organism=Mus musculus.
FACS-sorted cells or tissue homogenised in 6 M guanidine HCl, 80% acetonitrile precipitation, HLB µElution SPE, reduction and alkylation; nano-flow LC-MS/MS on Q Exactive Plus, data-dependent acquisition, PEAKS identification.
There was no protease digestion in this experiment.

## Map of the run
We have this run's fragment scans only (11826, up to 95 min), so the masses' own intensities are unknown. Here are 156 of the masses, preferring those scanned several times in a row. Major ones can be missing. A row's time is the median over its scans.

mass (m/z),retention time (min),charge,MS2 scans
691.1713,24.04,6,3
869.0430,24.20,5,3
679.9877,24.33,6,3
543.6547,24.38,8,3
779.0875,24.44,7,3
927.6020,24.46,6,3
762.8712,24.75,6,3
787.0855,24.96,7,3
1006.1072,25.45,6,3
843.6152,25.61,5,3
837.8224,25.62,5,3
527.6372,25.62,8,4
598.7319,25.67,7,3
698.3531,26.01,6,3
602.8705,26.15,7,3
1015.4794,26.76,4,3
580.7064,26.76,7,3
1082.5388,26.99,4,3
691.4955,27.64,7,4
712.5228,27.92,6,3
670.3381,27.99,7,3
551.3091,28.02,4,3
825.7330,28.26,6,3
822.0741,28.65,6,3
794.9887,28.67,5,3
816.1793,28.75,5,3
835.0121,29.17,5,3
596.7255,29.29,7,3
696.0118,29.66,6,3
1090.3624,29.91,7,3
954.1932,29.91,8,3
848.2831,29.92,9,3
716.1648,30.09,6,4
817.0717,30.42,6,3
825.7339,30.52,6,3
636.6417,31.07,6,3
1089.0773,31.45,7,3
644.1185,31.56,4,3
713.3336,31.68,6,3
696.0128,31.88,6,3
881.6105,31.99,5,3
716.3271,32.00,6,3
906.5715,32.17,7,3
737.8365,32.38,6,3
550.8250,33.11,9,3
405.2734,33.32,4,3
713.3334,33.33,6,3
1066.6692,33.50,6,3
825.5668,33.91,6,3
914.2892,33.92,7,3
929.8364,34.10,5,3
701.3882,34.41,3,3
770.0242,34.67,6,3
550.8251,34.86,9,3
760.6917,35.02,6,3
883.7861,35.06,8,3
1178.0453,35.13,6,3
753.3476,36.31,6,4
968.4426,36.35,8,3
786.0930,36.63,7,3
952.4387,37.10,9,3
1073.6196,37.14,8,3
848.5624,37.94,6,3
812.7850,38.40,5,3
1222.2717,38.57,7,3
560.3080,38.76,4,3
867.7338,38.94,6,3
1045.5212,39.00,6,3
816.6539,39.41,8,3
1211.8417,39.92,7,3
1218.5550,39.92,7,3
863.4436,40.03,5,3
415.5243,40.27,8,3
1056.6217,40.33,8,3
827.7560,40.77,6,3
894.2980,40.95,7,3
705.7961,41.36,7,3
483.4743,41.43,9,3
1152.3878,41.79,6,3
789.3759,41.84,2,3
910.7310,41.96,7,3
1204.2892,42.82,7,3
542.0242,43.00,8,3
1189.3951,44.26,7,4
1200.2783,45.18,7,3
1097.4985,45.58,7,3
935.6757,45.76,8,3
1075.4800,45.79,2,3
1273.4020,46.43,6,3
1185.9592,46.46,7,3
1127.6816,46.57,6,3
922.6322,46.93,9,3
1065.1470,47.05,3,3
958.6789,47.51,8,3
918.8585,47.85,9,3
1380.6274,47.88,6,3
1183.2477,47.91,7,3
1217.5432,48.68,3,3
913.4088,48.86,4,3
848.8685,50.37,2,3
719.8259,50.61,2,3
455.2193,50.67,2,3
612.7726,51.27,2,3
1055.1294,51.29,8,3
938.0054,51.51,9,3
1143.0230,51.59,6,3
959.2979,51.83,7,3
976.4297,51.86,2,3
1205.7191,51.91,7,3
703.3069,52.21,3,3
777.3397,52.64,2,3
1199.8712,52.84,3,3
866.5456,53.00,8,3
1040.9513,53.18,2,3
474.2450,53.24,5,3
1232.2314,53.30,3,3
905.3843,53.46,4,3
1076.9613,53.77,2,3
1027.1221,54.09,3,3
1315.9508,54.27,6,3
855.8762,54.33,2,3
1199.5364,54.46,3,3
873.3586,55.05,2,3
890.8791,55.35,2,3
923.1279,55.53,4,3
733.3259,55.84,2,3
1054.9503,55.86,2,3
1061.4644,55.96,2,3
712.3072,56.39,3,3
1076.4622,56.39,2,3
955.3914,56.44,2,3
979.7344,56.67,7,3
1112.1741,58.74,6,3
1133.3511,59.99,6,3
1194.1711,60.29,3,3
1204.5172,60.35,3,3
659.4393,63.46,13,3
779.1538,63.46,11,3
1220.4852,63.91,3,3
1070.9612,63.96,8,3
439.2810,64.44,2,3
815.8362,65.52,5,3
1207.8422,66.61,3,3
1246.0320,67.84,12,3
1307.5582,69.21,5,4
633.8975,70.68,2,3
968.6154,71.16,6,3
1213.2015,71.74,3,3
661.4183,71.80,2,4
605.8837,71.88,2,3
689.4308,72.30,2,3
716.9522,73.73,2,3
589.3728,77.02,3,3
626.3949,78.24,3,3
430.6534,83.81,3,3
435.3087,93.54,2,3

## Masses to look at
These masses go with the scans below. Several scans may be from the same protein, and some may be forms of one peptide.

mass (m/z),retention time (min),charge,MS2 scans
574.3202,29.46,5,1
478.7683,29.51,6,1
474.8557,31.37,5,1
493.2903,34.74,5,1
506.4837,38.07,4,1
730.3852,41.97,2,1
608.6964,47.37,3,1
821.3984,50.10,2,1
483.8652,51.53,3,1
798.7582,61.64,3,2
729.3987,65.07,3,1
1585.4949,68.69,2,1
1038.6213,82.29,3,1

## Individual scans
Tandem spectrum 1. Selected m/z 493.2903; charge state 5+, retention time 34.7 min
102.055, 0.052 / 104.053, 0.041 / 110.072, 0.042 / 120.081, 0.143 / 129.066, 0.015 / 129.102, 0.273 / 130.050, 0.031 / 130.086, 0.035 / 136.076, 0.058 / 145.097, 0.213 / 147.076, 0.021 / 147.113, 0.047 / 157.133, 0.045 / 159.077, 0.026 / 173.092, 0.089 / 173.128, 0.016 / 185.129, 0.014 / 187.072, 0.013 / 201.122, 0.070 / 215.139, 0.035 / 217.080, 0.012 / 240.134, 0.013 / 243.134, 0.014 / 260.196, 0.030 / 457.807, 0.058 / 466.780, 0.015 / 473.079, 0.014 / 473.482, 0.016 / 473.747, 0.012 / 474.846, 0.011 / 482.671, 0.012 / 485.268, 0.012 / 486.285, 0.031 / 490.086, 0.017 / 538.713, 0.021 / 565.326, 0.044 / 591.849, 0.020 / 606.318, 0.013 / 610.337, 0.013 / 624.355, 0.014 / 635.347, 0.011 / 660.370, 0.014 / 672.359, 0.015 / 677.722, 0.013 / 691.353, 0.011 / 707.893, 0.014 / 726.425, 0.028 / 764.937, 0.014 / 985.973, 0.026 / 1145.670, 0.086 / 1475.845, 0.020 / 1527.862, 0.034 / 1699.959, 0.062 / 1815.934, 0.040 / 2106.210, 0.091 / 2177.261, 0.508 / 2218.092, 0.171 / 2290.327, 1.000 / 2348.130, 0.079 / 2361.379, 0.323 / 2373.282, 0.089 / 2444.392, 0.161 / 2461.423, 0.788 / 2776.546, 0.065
Top hit: TALAKDRTKNRYLPAFEKVLK - probable, 90%
Fragment assignments: 102.055 -> Imm-E; 120.081 -> Imm-F; 129.102 -> y1-H2O; 130.086 -> y1-NH3; 136.076 -> Imm-Y; 145.097 -> a2; 147.113 -> y1; 157.133 -> int(AL-CO); 173.092 -> b2; 185.129 -> int(AL); 260.196 -> y2; 473.079 -> y20⁵⁺; 726.425 -> y18³⁺; 1145.670 -> y19²⁺; 1699.959 -> b15; 2106.210 -> y17; 2177.261 -> y18; 2290.327 -> y19; 2361.379 -> y20

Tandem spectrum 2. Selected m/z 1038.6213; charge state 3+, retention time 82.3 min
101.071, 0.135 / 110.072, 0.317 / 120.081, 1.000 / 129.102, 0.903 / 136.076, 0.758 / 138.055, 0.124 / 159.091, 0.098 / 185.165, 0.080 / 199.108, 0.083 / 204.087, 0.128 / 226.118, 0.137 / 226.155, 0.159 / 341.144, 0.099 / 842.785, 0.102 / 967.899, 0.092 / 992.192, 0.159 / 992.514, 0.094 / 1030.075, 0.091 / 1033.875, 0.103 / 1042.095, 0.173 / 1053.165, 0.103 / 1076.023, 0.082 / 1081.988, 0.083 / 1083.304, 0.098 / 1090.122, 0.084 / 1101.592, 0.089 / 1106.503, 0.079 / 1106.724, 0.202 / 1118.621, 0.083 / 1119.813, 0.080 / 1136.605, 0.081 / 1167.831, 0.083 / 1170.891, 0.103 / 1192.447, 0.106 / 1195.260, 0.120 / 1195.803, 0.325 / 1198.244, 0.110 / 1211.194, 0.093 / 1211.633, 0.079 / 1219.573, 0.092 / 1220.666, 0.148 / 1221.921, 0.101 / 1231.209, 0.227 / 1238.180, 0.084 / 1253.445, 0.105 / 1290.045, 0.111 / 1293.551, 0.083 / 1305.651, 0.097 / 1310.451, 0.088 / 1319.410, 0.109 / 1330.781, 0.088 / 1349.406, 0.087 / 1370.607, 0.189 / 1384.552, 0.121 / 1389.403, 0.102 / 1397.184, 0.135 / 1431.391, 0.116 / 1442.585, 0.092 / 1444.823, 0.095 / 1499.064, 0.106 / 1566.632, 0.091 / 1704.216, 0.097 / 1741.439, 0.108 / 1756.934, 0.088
Top hit: not identified

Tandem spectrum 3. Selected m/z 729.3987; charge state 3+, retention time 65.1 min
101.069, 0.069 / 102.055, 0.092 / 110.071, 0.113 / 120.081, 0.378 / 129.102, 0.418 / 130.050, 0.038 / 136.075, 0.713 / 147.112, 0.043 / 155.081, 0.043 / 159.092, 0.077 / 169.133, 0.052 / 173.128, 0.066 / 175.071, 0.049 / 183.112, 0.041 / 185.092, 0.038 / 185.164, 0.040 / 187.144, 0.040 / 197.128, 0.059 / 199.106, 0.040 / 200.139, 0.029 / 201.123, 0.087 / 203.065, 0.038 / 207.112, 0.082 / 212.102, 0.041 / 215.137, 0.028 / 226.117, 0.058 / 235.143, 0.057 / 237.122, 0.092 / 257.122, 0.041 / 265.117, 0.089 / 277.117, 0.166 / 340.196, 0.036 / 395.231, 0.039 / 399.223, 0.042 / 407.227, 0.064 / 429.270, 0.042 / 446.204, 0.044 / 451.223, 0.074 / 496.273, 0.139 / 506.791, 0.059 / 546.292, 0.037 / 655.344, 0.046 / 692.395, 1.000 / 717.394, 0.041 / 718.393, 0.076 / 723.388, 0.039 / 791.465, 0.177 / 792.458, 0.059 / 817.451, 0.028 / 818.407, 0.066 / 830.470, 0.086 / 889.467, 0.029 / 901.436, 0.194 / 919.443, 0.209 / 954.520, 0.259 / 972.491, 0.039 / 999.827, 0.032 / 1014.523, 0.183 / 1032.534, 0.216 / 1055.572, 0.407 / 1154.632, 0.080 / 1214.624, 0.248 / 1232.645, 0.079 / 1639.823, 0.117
Top hit: DSPNKLYTLVTYVPVTTFK - confident, 99%
Fragment assignments: 120.081 -> Imm-F; 129.102 -> y1-H2O; 136.075 -> Imm-Y; 147.112 -> y1; 169.133 -> int(VP-CO); 173.128 -> int(VT-CO); 175.071 -> a2; 183.112 -> int(VT-H2O); 185.092 -> int(SP); 187.144 -> int(TL-CO); 197.128 -> int(VP); 201.123 -> int(VT); 203.065 -> b2; 212.102 -> int(PN); 215.137 -> int(TL); 237.122 -> int(YT-CO); 265.117 -> int(YT); 340.196 -> int(PNK); 395.231 -> y3; 399.223 -> int(PVTT); 451.223 -> b8-H2O²⁺; 496.273 -> y4; 546.292 -> int(PVTTF); 655.344 -> b6; 692.395 -> y6; 717.394 -> int(PNKLYT); 723.388 -> p-H2O³⁺; 791.465 -> y7; 818.407 -> b7; 901.436 -> b8-H2O; 919.443 -> b8; 954.520 -> y8; 1014.523 -> b9-H2O; 1032.534 -> b9; 1055.572 -> y9; 1154.632 -> y10; 1214.624 -> b11-H2O; 1232.645 -> b11

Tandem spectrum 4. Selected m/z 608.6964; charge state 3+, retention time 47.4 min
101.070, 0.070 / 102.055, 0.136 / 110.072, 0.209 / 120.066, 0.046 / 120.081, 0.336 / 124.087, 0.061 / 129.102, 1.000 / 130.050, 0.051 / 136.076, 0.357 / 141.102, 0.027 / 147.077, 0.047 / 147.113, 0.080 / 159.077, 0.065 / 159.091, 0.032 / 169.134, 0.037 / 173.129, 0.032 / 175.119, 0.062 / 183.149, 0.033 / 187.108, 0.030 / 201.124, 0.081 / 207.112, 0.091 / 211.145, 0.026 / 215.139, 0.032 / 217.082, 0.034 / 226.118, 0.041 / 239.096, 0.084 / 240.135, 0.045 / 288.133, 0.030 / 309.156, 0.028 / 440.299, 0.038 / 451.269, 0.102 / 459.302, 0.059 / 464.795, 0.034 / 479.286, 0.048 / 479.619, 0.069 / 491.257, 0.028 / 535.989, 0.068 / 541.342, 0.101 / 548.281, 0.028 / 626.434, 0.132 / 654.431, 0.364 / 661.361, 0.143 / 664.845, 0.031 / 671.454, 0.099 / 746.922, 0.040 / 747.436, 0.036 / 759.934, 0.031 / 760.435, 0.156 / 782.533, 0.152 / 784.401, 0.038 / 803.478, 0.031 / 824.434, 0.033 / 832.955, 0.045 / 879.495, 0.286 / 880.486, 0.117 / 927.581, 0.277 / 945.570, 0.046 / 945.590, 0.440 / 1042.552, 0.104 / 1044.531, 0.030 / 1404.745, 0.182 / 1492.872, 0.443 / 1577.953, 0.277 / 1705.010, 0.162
Top hit: RGILTLKYPIEHGIIT - probable, 90%
Fragment assignments: 102.055 -> y1-H2O; 110.072 -> Imm-H; 120.066 -> y1; 136.076 -> Imm-Y; 215.139 -> y2-H2O; 440.299 -> b4; 541.342 -> b5; 626.434 -> a6; 654.431 -> b6; 782.533 -> b7; 879.495 -> y8; 927.581 -> b8-H2O; 945.590 -> b8; 1042.552 -> y9; 1705.010 -> b15

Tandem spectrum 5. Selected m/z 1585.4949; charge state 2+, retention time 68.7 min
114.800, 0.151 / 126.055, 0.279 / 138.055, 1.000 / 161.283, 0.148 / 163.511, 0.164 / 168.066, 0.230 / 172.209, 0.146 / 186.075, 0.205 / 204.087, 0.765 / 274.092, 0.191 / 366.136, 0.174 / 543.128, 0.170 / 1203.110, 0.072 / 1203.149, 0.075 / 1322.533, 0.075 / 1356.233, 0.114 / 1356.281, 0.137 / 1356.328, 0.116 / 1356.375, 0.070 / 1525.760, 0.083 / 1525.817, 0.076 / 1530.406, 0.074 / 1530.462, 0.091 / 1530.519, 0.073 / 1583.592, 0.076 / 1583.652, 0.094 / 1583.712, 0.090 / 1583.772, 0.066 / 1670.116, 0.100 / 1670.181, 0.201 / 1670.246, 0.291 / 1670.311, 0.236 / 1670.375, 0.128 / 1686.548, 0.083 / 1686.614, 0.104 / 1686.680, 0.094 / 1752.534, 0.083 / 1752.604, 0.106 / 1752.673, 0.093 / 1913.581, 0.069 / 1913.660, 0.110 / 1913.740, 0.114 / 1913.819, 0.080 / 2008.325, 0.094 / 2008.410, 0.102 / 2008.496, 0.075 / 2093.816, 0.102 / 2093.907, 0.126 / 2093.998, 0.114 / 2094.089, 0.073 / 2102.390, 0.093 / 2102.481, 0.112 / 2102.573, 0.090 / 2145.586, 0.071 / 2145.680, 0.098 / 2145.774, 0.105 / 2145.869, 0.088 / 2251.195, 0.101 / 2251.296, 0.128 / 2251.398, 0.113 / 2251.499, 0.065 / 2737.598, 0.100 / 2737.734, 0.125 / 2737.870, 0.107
Top hit: unassigned

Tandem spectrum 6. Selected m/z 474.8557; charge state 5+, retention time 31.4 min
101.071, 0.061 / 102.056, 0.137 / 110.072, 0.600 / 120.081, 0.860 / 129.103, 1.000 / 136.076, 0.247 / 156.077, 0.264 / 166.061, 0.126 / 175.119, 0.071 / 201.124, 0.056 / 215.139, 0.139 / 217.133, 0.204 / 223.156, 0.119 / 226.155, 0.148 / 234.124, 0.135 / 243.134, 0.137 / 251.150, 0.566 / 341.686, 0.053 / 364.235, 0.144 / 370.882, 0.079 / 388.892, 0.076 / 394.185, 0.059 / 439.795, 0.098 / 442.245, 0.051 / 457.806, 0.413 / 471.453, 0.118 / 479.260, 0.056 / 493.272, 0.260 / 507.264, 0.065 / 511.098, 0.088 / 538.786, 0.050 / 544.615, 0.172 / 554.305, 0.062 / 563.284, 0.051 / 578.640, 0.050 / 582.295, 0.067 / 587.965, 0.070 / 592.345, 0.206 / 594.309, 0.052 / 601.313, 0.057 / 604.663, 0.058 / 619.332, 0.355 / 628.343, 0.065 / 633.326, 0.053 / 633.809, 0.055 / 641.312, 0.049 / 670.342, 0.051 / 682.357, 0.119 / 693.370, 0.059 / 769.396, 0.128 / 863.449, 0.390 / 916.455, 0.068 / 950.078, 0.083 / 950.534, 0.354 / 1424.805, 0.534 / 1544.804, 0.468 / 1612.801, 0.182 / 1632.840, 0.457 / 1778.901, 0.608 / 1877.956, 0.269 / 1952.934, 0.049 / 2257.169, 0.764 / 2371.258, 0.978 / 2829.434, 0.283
Top hit: LHLEVFSPRNEGKPFPKHTH - confident, 99%
Fragment assignments: 102.056 -> Imm-E; 110.072 -> Imm-H; 120.081 -> Imm-F; 156.077 -> y1; 215.139 -> int(LE-CO); 223.156 -> a2; 226.155 -> int(KP); 243.134 -> int(LE); 251.150 -> b2; 364.235 -> b3; 394.185 -> y3; 471.453 -> p-NH3⁵⁺; 479.260 -> int(HLEV); 493.272 -> b4; 544.615 -> y14³⁺; 592.345 -> b5; 601.313 -> y5-H2O; 619.332 -> y5; 863.449 -> y7; 1544.804 -> y13; 1778.901 -> y15; 1877.956 -> y16; 2257.169 -> y19

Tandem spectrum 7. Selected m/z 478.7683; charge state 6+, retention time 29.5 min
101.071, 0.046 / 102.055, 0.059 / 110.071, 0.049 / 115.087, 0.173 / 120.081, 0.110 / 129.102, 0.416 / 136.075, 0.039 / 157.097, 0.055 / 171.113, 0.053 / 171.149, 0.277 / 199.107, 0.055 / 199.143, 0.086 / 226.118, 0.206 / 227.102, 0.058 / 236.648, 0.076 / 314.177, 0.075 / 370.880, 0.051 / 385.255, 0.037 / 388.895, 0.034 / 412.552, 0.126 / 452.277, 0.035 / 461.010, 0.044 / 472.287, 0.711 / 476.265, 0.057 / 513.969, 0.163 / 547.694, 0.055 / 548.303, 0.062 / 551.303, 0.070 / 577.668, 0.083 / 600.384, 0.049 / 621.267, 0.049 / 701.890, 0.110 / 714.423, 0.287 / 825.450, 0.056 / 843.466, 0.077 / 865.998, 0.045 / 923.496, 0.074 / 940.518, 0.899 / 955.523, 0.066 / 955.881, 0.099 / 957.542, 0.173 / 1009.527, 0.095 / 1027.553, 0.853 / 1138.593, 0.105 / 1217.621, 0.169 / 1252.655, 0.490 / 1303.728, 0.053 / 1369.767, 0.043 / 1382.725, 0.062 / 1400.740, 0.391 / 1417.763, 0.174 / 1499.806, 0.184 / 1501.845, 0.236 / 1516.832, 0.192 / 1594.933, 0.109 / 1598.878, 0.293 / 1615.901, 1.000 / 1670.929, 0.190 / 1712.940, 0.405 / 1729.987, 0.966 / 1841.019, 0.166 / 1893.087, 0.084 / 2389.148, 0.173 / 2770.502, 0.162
Top hit: VVFIRMRKDKVENPQSPENKPLRS - confident, 99%
Fragment assignments: 101.071 -> Imm-Q; 102.055 -> Imm-E; 120.081 -> Imm-F; 171.149 -> a2; 199.107 -> int(PE-CO); 199.143 -> b2; 226.118 -> int(PQ); 227.102 -> int(PE); 236.648 -> y4²⁺; 314.177 -> y8³⁺; 472.287 -> y4; 548.303 -> int(FIRM); 600.384 -> y5; 714.423 -> y6; 825.450 -> y7-H2O; 843.466 -> y7; 923.496 -> y23³⁺; 940.518 -> y8; 955.523 -> b16-H2O²⁺; 1009.527 -> y9-H2O; 1027.553 -> y9; 1138.593 -> y10-NH3; 1252.655 -> y11; 1303.728 -> b22²⁺; 1501.845 -> b12; 1598.878 -> b13-NH3; 1615.901 -> b13; 1712.940 -> b14; 1841.019 -> b15

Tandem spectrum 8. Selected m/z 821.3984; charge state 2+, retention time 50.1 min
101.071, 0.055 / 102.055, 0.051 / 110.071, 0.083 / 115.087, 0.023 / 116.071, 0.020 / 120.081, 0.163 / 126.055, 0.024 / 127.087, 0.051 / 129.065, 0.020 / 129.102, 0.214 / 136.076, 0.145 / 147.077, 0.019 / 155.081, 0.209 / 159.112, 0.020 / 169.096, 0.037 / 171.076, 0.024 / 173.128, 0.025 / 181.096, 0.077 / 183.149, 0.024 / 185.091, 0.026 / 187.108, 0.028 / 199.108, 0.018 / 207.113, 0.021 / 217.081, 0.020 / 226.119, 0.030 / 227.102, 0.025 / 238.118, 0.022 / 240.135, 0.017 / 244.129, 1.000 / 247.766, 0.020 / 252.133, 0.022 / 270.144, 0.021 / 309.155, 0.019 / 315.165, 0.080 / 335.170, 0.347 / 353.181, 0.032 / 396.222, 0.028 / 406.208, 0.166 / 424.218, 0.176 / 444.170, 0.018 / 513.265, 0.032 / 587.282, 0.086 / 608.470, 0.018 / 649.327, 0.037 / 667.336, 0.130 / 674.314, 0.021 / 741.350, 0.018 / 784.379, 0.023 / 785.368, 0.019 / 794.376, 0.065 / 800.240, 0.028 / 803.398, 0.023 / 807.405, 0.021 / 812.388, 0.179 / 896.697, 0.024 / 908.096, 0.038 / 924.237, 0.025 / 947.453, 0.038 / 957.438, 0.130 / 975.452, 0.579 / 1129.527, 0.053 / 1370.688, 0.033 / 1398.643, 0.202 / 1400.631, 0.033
Top hit: YPGPTAPGAYPGPTAPGA - probable, 90%
Fragment assignments: 127.087 -> int(PG-CO); 129.065 -> y2-H2O; 136.076 -> Imm-Y; 147.077 -> y2; 155.081 -> int(PG); 169.096 -> int(AP); 181.096 -> int(PT-H2O); 199.108 -> int(PT); 226.119 -> y3-H2O; 244.129 -> y3; 252.133 -> int(PGP); 270.144 -> int(PTA); 315.165 -> y4; 353.181 -> int(PGPT); 424.218 -> int(PGPTA); 513.265 -> y6; 587.282 -> b6; 649.327 -> y8-H2O; 667.336 -> y8; 741.350 -> b8; 794.376 -> b9-H2O; 812.388 -> b9; 947.453 -> a10; 957.438 -> b10-H2O; 975.452 -> b10; 1129.527 -> b12; 1398.643 -> b15

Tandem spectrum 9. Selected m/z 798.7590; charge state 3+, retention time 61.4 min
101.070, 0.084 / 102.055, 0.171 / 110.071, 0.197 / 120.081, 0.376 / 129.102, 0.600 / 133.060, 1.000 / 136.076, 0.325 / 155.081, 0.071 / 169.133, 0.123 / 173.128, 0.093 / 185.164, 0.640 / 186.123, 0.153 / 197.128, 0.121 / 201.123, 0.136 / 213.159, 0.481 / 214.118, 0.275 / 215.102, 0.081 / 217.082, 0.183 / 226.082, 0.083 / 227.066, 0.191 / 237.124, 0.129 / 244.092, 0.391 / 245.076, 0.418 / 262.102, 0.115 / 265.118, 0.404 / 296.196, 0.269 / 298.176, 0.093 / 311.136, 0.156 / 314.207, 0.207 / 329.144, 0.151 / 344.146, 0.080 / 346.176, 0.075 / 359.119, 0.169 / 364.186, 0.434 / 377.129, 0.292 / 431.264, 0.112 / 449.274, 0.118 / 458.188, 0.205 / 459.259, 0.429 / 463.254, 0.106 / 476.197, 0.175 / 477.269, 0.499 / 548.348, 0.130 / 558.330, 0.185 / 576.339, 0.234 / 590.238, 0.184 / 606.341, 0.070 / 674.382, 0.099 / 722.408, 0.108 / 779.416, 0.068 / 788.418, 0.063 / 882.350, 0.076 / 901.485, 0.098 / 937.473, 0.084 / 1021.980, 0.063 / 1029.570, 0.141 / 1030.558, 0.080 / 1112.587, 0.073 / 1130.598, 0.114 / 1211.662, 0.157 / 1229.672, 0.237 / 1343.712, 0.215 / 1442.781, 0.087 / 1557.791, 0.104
Top hit: LVTYVPVTTFKNLQTVNVDEN - probable, 90%
Fragment assignments: 101.070 -> Imm-Q; 102.055 -> Imm-E; 120.081 -> Imm-F; 133.060 -> y1; 136.076 -> Imm-Y; 169.133 -> int(VP-CO); 173.128 -> int(VT-CO); 185.164 -> a2; 186.123 -> int(VN-CO); 197.128 -> int(VP); 201.123 -> int(VT); 213.159 -> b2; 214.118 -> int(VN); 215.102 -> int(VD); 237.124 -> int(TY-CO); 244.092 -> y2-H2O; 245.076 -> y2-NH3; 262.102 -> y2; 265.118 -> int(TY); 296.196 -> b3-H2O; 298.176 -> int(PVT); 314.207 -> b3; 329.144 -> int(NVD); 344.146 -> int(VDE); 346.176 -> int(VTY-H2O); 359.119 -> y3-H2O; 364.186 -> int(VTY); 377.129 -> y3; 449.274 -> a4; 458.188 -> y4-H2O; 459.259 -> b4-H2O; 463.254 -> int(VTYV); 476.197 -> y4; 477.269 -> b4; 558.330 -> b5-H2O; 576.339 -> b5; 590.238 -> y5; 674.382 -> int(PVTTFK)

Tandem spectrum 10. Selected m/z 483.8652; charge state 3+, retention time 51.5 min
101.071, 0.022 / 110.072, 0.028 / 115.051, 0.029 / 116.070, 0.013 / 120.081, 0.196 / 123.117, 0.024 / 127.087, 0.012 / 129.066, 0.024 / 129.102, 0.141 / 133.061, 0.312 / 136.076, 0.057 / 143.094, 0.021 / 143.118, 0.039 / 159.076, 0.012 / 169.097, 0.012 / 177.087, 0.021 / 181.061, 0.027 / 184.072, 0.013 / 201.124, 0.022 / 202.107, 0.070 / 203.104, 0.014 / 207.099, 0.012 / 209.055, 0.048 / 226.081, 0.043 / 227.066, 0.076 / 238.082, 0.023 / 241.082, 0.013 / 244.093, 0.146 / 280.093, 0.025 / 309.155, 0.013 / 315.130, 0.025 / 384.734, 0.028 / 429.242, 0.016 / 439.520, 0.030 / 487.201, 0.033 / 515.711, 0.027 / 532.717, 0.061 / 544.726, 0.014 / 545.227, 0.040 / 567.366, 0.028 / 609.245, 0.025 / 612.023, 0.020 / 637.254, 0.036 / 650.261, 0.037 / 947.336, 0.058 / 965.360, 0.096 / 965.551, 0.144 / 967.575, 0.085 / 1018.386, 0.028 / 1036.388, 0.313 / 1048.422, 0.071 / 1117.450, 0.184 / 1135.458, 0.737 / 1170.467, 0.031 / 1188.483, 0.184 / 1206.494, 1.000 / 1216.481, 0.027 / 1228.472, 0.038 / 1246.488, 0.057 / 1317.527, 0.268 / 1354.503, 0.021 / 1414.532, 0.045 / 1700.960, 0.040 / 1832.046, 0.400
Top hit: QEGETPMAADGETN - possible, 45%
Fragment assignments: 101.071 -> a1; 115.051 -> y1-H2O; 133.061 -> y1; 241.082 -> b2-NH3; 244.093 -> int(ADG); 315.130 -> b3; 1117.450 -> y11-H2O; 1135.458 -> y11; 1188.483 -> a12; 1216.481 -> b12; 1317.527 -> b13

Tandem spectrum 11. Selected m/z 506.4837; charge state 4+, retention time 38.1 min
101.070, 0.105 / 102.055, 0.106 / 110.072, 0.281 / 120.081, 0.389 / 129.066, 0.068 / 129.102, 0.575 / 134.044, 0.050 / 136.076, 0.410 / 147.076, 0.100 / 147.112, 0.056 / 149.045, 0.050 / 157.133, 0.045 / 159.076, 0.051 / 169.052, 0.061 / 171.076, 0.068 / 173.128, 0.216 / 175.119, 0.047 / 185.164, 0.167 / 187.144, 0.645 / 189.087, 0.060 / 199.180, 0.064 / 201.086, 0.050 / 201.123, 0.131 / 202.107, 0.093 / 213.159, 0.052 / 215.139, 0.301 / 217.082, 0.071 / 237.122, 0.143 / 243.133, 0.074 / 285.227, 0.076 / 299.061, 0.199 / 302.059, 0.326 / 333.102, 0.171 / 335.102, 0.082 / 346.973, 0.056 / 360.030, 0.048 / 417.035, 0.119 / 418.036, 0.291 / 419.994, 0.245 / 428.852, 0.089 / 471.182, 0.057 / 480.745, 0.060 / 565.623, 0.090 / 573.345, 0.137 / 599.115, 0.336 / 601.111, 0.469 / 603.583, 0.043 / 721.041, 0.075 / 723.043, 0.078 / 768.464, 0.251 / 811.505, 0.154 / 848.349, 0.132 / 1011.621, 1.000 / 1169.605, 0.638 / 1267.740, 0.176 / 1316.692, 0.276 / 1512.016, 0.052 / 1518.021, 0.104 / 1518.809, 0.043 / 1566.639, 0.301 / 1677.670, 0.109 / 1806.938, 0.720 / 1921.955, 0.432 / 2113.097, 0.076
Top hit: TLIEDDEGKEHWVHAED - probable, 90%
Fragment assignments: 102.055 -> Imm-E; 110.072 -> Imm-H; 134.044 -> y1; 187.144 -> a2; 215.139 -> b2; 471.182 -> y4; 848.349 -> y14²⁺; 1566.639 -> y13; 1677.670 -> y14-H2O

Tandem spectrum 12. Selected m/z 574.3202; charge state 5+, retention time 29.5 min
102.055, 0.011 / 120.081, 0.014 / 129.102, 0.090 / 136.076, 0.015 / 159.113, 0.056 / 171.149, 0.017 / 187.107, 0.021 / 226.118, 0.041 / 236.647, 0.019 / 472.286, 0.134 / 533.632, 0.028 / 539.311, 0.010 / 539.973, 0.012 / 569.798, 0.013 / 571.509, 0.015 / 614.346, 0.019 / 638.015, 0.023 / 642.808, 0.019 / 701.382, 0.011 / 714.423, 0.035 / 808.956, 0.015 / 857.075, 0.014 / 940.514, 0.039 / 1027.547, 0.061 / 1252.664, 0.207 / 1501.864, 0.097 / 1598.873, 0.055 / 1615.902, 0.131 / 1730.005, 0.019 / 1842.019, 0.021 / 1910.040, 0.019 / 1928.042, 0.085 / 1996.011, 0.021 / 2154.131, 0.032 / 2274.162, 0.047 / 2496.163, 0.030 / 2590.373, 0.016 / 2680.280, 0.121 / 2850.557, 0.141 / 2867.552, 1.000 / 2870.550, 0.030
The same neutral mass as scan 7, at another charge and at about the same time. The peaks in common include scan 7's b12, b13, y4, y4²⁺, y6, y8, y9 and y11.
Top hit: VVFIRMRKDKVENPQSPENKPLRS - probable, 90%
Fragment assignments: 102.055 -> Imm-E; 120.081 -> Imm-F; 171.149 -> a2; 236.647 -> y4²⁺; 472.286 -> y4; 539.311 -> b13³⁺; 569.798 -> y10-NH3²⁺; 614.346 -> b15³⁺; 714.423 -> y6; 940.514 -> y8; 1027.547 -> y9; 1252.664 -> y11; 1501.864 -> b12; 1598.873 -> b13-NH3; 1615.902 -> b13; 1910.040 -> b16-H2O; 1928.042 -> b16; 2154.131 -> b18; 2867.552 -> p

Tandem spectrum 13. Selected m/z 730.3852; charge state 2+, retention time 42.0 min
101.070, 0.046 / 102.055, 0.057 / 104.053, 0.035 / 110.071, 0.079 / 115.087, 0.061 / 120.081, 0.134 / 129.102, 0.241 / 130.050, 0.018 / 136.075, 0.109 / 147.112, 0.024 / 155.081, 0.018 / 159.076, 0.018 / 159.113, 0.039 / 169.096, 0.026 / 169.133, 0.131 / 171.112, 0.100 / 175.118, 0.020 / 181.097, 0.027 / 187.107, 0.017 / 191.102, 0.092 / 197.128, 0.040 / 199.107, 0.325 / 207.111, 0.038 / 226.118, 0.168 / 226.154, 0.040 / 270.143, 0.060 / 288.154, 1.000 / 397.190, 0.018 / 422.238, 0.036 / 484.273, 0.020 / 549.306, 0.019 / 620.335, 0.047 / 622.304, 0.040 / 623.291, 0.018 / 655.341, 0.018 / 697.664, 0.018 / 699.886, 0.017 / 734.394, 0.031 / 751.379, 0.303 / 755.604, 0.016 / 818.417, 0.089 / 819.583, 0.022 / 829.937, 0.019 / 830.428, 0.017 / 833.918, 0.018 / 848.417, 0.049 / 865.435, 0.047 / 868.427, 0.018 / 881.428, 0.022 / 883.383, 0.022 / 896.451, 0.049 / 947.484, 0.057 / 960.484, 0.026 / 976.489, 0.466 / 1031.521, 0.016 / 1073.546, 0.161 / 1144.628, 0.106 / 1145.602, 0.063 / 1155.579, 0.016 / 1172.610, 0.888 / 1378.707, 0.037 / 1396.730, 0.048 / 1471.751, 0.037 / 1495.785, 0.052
Top hit: KPEPPAMPQPVPTA - confident, 99%
Fragment assignments: 101.070 -> Imm-Q; 102.055 -> Imm-E; 104.053 -> Imm-M; 169.096 -> int(PA); 169.133 -> int(PV-CO); 171.112 -> int(PT-CO); 181.097 -> int(PT-H2O); 191.102 -> y2; 197.128 -> int(PV); 199.107 -> int(PT); 226.118 -> int(PQ); 226.154 -> b2; 270.143 -> y3-H2O; 288.154 -> y3; 397.190 -> int(PPAM); 422.238 -> int(PQPV); 484.273 -> y5; 549.306 -> b5; 620.335 -> b6; 622.304 -> int(PPAMPQ); 751.379 -> b7; 830.428 -> b8-H2O; 976.489 -> b9; 1073.546 -> b10; 1155.579 -> b11-NH3; 1172.610 -> b11

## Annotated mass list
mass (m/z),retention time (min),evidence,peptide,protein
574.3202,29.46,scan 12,VVFIRMRKDKVENPQSPENKPLRS,Cdh17
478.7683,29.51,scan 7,VVFIRMRKDKVENPQSPENKPLRS,Cdh17
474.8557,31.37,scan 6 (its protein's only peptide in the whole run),LHLEVFSPRNEGKPFPKHTH,Dsg2 (rests on one peptide)
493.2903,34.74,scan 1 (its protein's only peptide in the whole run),TALAKDRTKNRYLPAFEKVLK,Gsta1 (or a close relative) (rests on one peptide)
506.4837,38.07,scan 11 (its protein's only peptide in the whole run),TLIEDDEGKEHWVHAED,Myo7b (rests on one peptide)
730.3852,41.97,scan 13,KPEPPAMPQPVPTA,Rps3
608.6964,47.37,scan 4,RGILTLKYPIEHGIIT,Actc1 (or a close relative)
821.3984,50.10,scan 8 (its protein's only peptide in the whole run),YPGPTAPGAYPGPTAPGA,Lgals3 (rests on one peptide)
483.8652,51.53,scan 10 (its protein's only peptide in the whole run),QEGETPMAADGETN (only a guess),"Ehmt1, if the peptide is right (rests on one peptide)"
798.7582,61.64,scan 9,LVTYVPVTTFKNLQTVNVDEN,Rpl31
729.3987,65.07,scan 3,DSPNKLYTLVTYVPVTTFK,Rpl31
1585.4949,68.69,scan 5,unlabelled,-
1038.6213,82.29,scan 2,unlabelled,-

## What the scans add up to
- Scans 3 and 9: 2 peptides of Large ribosomal subunit protein eL31 (Rpl31, P62900). These scans cover residues 97-125 of its 125 residues.